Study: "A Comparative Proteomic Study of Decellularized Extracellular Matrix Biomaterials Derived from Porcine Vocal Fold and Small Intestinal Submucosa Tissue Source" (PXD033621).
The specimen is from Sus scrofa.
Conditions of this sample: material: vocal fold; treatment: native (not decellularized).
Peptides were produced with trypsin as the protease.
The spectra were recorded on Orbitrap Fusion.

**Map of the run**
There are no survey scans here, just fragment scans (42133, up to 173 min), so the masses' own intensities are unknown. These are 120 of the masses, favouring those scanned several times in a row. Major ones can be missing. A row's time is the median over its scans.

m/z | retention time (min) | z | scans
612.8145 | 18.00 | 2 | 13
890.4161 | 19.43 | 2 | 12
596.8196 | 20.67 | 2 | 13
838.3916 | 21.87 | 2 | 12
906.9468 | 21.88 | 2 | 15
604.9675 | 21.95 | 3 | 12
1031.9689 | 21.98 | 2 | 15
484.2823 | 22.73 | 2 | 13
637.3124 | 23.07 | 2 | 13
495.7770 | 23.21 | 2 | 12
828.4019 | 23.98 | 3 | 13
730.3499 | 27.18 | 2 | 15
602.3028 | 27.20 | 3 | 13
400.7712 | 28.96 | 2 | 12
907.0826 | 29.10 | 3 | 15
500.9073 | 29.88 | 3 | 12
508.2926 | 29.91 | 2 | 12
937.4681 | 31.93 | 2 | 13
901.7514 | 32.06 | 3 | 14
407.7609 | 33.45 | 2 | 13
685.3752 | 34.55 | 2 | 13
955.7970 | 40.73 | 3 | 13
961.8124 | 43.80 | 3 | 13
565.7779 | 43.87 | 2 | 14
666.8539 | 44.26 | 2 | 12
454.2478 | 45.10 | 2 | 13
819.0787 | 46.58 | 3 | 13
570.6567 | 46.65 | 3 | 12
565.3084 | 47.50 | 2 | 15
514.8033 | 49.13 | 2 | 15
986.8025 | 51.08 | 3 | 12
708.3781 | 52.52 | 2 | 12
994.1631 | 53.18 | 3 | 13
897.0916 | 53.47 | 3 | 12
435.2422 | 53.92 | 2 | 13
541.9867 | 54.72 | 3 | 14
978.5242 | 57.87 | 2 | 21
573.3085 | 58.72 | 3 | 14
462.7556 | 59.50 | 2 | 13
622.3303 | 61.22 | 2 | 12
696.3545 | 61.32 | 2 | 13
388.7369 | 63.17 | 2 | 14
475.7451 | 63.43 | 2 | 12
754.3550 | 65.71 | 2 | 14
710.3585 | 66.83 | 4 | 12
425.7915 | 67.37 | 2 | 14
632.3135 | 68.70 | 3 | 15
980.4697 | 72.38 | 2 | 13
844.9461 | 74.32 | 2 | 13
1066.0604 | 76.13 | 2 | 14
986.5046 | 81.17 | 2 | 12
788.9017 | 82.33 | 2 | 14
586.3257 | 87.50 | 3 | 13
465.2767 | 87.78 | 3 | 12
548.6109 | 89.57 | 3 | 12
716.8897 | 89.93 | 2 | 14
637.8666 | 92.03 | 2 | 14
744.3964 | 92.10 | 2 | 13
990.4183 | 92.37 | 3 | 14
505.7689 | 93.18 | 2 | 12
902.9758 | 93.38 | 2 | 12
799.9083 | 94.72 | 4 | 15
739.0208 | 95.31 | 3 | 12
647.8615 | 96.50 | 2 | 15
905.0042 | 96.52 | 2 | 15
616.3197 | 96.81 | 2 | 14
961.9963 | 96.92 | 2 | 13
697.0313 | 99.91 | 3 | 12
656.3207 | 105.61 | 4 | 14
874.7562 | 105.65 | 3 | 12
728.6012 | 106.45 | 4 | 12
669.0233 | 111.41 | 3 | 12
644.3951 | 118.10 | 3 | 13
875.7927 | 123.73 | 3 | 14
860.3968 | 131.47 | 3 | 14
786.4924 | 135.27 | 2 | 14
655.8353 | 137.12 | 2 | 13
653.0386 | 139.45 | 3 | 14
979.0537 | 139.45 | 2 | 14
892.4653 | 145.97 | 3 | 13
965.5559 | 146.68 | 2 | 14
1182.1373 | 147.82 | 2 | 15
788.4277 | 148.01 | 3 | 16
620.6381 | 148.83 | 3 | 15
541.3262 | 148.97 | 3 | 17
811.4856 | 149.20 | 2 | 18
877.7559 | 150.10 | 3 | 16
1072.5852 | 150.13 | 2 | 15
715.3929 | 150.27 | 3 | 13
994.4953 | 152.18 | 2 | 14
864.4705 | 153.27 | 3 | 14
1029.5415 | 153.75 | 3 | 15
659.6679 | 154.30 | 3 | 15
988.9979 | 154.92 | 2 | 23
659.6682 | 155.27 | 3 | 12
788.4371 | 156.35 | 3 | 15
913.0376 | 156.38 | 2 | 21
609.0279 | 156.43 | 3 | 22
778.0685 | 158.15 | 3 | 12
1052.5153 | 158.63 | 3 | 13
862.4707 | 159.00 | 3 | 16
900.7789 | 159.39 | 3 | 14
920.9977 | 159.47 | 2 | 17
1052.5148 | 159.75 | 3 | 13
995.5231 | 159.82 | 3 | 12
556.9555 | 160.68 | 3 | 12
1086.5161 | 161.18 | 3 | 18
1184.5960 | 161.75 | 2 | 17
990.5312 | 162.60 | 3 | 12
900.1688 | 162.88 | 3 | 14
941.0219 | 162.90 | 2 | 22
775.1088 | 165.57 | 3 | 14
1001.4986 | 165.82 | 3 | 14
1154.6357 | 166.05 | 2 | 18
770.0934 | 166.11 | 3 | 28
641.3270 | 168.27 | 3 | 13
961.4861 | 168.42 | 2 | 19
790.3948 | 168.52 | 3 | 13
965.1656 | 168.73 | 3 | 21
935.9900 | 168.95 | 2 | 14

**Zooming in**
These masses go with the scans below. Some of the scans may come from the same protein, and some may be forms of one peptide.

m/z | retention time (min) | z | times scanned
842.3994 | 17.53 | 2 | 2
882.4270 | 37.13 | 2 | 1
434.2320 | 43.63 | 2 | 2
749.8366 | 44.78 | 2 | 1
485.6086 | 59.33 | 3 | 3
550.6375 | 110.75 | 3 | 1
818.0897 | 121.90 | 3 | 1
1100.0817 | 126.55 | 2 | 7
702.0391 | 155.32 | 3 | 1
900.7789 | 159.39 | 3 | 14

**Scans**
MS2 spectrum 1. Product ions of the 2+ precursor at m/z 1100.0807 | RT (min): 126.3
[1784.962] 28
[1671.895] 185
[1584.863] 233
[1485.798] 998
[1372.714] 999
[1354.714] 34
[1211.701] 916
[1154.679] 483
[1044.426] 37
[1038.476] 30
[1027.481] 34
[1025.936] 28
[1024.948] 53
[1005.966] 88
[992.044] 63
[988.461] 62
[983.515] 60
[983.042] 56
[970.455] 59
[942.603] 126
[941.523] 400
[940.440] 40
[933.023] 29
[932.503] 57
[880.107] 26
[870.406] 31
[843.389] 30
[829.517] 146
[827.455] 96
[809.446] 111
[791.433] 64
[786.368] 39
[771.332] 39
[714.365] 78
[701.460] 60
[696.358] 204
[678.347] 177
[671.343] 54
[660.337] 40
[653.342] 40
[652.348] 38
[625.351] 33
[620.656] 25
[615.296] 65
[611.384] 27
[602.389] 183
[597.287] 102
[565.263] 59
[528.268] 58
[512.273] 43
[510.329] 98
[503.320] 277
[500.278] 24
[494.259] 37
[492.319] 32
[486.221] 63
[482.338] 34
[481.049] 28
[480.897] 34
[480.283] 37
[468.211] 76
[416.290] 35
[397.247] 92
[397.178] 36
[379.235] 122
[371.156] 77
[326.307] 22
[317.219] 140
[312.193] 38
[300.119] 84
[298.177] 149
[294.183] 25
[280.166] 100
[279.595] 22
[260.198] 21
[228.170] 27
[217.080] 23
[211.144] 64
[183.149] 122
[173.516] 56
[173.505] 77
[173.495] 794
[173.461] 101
Peptide matches: {"DTTPLSVLC[+58.0055]GPDIQVVSVGIK": 0.99}
From: Collagen alpha-1(VI) chain (A0A480QX91)
Ion assignments:
183.149 internal PL-28
211.144 internal PL
217.080 b2
260.198 y2
280.166 internal PLS-18
294.183 internal TPL-18
298.177 internal PLS
300.119 b3-18
312.193 internal TPL
317.219 y3
397.178 b4-18
397.247 internal PLSV
416.290 y4
503.320 y5
510.329 internal PLSVL
528.268 b5
597.287 b6-18
602.389 y6
615.296 b6
671.343 internal PLSVLC[+58.0055]
678.347 y13-17^2
696.358 b7-18
701.460 y7
714.365 b7
809.446 b8-18
827.455 b8
829.517 y8
932.503 y18-18^2
933.023 y18-17^2
941.523 y18^2
942.603 y9
970.455 b9-18
983.042 y19-18^2
983.515 y19-17^2
988.461 b9
992.044 y19^2
1027.481 b10-18
1154.679 y11
1211.701 y12
1354.714 y13-18
1372.714 y13
1485.798 y14
1584.863 y15
1671.895 y16
1784.962 y17

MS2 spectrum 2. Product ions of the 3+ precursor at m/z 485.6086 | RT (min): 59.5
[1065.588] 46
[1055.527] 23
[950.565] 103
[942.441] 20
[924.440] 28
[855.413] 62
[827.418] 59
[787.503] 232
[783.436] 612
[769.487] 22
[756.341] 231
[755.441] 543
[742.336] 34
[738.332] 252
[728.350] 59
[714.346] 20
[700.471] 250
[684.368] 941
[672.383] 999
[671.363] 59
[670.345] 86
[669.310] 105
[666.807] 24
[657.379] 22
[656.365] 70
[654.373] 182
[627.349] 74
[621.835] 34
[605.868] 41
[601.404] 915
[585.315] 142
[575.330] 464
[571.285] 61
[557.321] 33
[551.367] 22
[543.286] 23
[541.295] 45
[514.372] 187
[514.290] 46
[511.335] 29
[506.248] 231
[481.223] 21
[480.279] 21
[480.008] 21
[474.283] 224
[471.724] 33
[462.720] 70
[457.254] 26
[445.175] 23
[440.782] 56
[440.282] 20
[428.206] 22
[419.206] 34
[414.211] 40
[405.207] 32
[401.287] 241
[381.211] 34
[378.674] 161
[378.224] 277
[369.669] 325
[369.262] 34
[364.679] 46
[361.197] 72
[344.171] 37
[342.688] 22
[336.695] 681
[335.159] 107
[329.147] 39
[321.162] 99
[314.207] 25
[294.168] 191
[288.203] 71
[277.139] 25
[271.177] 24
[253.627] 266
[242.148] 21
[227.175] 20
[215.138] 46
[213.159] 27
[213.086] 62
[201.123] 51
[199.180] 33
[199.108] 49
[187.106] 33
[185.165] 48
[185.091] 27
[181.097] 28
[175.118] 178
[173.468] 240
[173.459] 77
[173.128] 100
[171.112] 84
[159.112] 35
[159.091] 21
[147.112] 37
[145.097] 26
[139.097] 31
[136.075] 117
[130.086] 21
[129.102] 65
Peptide matches: {"IVREEGVPTLWR": 0.99}
From: Mitochondrial 2-oxoglutarate/malate carrier protein (SLC25A11, F1RFX9)
Ion assignments:
159.091 immonium W
175.118 y1
185.165 a2
213.159 b2
336.695 y5^2
342.688 b6^2
344.171 y2-17
361.197 y2
369.262 b3
457.254 y3-17
474.283 y3
557.321 y4-18
575.330 y4
621.835 y10^2
627.349 b5
654.373 y5-18
671.363 y11^2
672.383 y5
684.368 b6
755.441 a7
783.436 b7
Probable co-eluting peptide: RHPDYSVSLLLR (3+, m/z 485.94): y2 288.203, b2 294.168, y3 401.287, b4 506.248, y4 514.372, y5 601.404, b5 669.310, y6 700.471, b6 756.341, y7 787.503, b7 855.413, b8 942.441, y8 950.565, b9 1055.527, y9 1065.588

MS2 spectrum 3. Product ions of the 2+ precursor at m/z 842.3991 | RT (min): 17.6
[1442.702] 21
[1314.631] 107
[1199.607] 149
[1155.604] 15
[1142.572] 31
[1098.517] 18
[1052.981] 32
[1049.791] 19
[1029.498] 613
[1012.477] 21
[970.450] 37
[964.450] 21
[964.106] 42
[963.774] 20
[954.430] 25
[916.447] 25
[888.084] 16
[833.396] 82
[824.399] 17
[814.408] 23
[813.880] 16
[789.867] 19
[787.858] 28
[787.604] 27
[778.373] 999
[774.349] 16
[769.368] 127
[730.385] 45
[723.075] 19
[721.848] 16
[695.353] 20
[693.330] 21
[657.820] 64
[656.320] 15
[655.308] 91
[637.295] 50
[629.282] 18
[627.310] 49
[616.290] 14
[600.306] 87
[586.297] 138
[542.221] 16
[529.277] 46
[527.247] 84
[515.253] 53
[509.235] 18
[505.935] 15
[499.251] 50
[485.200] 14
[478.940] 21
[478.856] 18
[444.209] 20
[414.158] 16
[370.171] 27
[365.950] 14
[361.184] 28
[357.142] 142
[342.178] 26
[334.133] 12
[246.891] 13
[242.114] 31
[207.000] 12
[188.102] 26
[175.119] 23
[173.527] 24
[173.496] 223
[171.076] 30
Peptide matches: no peptide assigned

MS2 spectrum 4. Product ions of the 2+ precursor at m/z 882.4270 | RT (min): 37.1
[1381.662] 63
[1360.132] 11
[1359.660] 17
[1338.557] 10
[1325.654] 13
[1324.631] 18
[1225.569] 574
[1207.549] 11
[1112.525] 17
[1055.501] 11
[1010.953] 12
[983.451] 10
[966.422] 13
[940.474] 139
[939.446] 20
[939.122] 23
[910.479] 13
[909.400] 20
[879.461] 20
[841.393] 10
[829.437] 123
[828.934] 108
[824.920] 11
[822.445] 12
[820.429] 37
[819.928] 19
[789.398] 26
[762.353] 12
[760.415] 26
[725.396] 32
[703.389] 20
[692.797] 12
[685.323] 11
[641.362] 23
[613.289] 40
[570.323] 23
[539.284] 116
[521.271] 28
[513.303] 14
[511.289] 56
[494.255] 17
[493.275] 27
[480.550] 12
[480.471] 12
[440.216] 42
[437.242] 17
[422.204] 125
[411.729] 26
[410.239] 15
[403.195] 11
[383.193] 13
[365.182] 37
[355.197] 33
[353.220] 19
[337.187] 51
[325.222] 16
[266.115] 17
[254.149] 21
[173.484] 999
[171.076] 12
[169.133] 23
Peptide matches: {"EGPVGVP[+15.9949]GDP[+15.9949]GEAGPVGP[+15.9949]K": 0.35, "EGPVGVP[+15.9949]GDP[+15.9949]GEAGP[+15.9949]VGPK": 0.35}
Positional isomers that this scan does not fully resolve.
From: Collagen alpha-1(VI) chain (A0A480QX91), if the peptide is right
Ion assignments (best match):
171.076 internal P[+15.9949]G
254.149 internal GPV
266.115 b3-18
353.220 internal PVGV
355.197 a4
365.182 b4-18
383.193 b4
422.204 b5-18
440.216 b5
511.289 a6
513.303 y5
521.271 b6-18
539.284 b6
570.323 y6
613.289 y13^2
641.362 y7
789.398 y17^2
940.474 y10
1055.501 y11
1112.525 y12
1225.569 y13
1324.631 y14
1381.662 y15

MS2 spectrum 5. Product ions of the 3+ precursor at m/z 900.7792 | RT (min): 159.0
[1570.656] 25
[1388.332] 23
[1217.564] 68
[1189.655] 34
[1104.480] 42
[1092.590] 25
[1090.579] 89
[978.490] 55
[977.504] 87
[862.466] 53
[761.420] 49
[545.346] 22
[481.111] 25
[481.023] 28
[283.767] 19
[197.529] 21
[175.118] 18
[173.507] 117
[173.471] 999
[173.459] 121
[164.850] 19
Peptide matches: {"AVAFQDC[+58.0055]PVDLFFVLDTSESVALR": 0.90}
From: Collagen alpha-1(VI) chain (A0A480QX91)
Ion assignments:
175.118 y1
545.346 y5
761.420 y7
862.466 y8
977.504 y9
1090.579 y10
1104.480 b10
1189.655 y11
1217.564 b11

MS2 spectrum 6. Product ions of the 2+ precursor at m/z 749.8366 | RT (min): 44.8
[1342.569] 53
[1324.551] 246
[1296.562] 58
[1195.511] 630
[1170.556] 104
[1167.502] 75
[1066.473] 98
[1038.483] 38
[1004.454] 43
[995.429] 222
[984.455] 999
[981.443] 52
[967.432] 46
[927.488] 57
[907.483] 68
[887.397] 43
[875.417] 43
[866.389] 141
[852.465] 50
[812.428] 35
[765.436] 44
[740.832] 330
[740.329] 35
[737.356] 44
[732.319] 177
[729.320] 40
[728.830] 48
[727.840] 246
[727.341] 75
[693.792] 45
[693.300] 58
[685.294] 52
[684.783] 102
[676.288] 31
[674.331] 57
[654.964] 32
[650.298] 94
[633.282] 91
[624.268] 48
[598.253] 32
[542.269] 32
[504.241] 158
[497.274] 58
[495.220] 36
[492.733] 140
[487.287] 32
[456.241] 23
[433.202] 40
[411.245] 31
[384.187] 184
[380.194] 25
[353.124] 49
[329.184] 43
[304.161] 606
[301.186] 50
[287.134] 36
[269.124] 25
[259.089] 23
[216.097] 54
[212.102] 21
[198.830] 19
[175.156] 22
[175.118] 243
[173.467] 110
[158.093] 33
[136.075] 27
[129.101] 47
Peptide matches: no reliable match

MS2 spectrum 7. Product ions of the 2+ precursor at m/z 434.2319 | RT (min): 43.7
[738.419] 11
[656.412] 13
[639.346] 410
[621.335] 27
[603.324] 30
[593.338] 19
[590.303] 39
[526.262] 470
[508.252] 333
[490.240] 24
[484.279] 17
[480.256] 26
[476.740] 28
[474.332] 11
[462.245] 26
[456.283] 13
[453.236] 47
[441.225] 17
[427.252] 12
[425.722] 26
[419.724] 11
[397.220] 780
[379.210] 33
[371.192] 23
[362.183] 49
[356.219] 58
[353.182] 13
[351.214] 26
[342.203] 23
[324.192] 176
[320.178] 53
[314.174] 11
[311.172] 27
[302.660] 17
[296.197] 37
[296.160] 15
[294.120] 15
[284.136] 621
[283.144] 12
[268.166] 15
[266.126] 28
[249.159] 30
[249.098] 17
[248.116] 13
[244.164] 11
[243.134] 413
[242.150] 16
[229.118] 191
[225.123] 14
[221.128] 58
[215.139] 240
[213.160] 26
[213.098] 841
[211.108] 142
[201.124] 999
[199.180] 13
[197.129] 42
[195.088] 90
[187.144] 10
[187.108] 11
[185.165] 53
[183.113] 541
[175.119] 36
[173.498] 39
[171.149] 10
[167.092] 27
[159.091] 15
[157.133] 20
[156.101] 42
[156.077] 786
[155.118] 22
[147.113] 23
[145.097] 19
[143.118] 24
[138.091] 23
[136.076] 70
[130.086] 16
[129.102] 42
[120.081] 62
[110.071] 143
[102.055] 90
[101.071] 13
Peptide matches: {"EVLELAGH": 0.99}
From: DJ-1/PfpI domain-containing protein (A0A8D0VPR7)
Ion assignments:
102.055 a1
110.071 immonium H
156.077 y1
185.165 internal VL-28
195.088 y2-18
201.124 a2
211.108 b2-18
213.098 y2
213.160 internal VL
215.139 internal LE-28
225.123 internal LE-18
229.118 b2
242.150 internal LAG
243.134 internal LE
266.126 y3-18
284.136 y3
296.160 internal ELA-18
311.172 y6-18^2
314.174 internal ELA
320.178 y6^2
324.192 b3-18
342.203 b3
356.219 internal LEL
371.192 internal ELAG
379.210 y4-18
397.220 y4
425.722 p-17^2
453.236 b4-18
508.252 y5-18
526.262 y5
621.335 y6-18
639.346 y6
738.419 y7

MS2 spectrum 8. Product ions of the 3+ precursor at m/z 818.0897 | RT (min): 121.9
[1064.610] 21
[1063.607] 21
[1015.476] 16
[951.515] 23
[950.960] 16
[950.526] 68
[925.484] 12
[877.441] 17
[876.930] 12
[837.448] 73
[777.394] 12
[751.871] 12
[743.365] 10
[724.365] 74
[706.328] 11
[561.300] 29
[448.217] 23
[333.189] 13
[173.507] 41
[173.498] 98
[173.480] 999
Peptide matches: {"ADKDQATDGLSSSLLILYLDSAR": 0.90}
From: Extended synaptotagmin-2 (ESYT2, A0A8D1GIE0)
Ion assignments:
333.189 y3
448.217 y4
561.300 y5
724.365 y6
743.365 b15-17^2
751.871 b15^2
837.448 y7
950.526 y8
1015.476 b10
1063.607 y9
1064.610 y9 isotope

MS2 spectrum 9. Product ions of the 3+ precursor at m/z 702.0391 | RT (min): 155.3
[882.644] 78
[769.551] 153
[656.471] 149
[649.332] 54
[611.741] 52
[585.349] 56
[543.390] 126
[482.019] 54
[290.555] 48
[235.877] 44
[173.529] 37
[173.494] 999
Peptide matches: {"LNDC[+58.0055]SC[+58.0055]LASQAILLGILLK": 0.60}
From: Phosphorylase b kinase regulatory subunit (A0A8D1KB39), if the peptide is right
Ion assignments:
543.390 y5
656.471 y6
769.551 y7
882.644 y8

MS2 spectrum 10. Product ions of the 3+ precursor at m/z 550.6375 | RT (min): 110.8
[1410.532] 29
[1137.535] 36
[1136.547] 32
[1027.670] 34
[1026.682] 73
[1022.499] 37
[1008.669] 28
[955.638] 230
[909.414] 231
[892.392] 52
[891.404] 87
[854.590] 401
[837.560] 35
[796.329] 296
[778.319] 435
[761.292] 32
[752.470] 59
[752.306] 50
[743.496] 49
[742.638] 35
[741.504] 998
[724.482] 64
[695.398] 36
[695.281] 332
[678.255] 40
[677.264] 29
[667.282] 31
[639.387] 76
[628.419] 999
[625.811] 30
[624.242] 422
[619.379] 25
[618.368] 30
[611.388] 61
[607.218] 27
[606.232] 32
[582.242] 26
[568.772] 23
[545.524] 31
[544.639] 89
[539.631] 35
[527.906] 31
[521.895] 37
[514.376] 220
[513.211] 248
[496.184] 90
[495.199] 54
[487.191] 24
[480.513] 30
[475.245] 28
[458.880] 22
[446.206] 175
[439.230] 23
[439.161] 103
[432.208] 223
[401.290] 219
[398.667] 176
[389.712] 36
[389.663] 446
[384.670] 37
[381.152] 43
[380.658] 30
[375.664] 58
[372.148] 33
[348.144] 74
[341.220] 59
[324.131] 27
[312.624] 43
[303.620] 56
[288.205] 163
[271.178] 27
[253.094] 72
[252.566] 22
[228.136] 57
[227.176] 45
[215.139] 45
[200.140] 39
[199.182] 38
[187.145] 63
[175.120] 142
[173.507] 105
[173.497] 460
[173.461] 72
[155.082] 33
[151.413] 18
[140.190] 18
Peptide matches: {"HDADGQATLLNLLLR": 0.99}
From: 26S proteasome non-ATPase regulatory subunit 3 (PSMD3, A0A4X1UAW4)
Ion assignments:
175.120 y1
187.145 internal TL-28
199.182 internal LL-28
200.140 internal LN-28
215.139 internal TL
227.176 internal LL
228.136 internal LN
253.094 b2
271.178 y2-17
288.205 y2
303.620 b6-18^2
312.624 b6^2
324.131 b3
341.220 internal LLN
348.144 b7^2
389.663 b8-18^2
398.667 b8^2
401.290 y3
439.161 b4
446.206 b9-18^2
496.184 b5
514.376 y4
544.639 p-18^3
568.772 b11^2
606.232 b6-18
607.218 b6-17
611.388 y5-17
624.242 b6
628.419 y5
667.282 a7
677.264 b7-18
678.255 b7-17
695.281 b7
724.482 y6-17
741.504 y6
778.319 b8-18
796.329 b8
837.560 y7-17
854.590 y7
891.404 b9-18
892.392 b9-17
909.414 b9
955.638 y8
1008.669 y9-18
1022.499 b10
1026.682 y9
1136.547 b11

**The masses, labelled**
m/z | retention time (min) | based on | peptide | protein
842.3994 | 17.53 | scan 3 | not assigned | -
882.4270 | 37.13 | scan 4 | EGPVGVP[+15.9949]GDP[+15.9949]GEAGPVGP[+15.9949]K (only a guess) | Collagen alpha-1(VI) chain (A0A480QX91), if the peptide is right
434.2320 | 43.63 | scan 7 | EVLELAGH | DJ-1/PfpI domain-containing protein (A0A8D0VPR7)
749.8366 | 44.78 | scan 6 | not assigned | -
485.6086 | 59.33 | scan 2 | IVREEGVPTLWR | SLC25A11
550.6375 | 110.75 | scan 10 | HDADGQATLLNLLLR | PSMD3
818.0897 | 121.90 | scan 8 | ADKDQATDGLSSSLLILYLDSAR | ESYT2
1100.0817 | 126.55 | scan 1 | DTTPLSVLC[+58.0055]GPDIQVVSVGIK | Collagen alpha-1(VI) chain (A0A480QX91)
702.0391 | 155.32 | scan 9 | LNDC[+58.0055]SC[+58.0055]LASQAILLGILLK (uncertain) | Phosphorylase b kinase regulatory subunit (A0A8D1KB39), if the peptide is right
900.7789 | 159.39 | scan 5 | AVAFQDC[+58.0055]PVDLFFVLDTSESVALR | Collagen alpha-1(VI) chain (A0A480QX91)

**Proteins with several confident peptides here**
- Scans 1 and 5: 2 peptides of Collagen alpha-1(VI) chain (A0A480QX91). These scans cover residues 28-51 and 859-879 of its 1149 residues. Scan 4 may belong here too.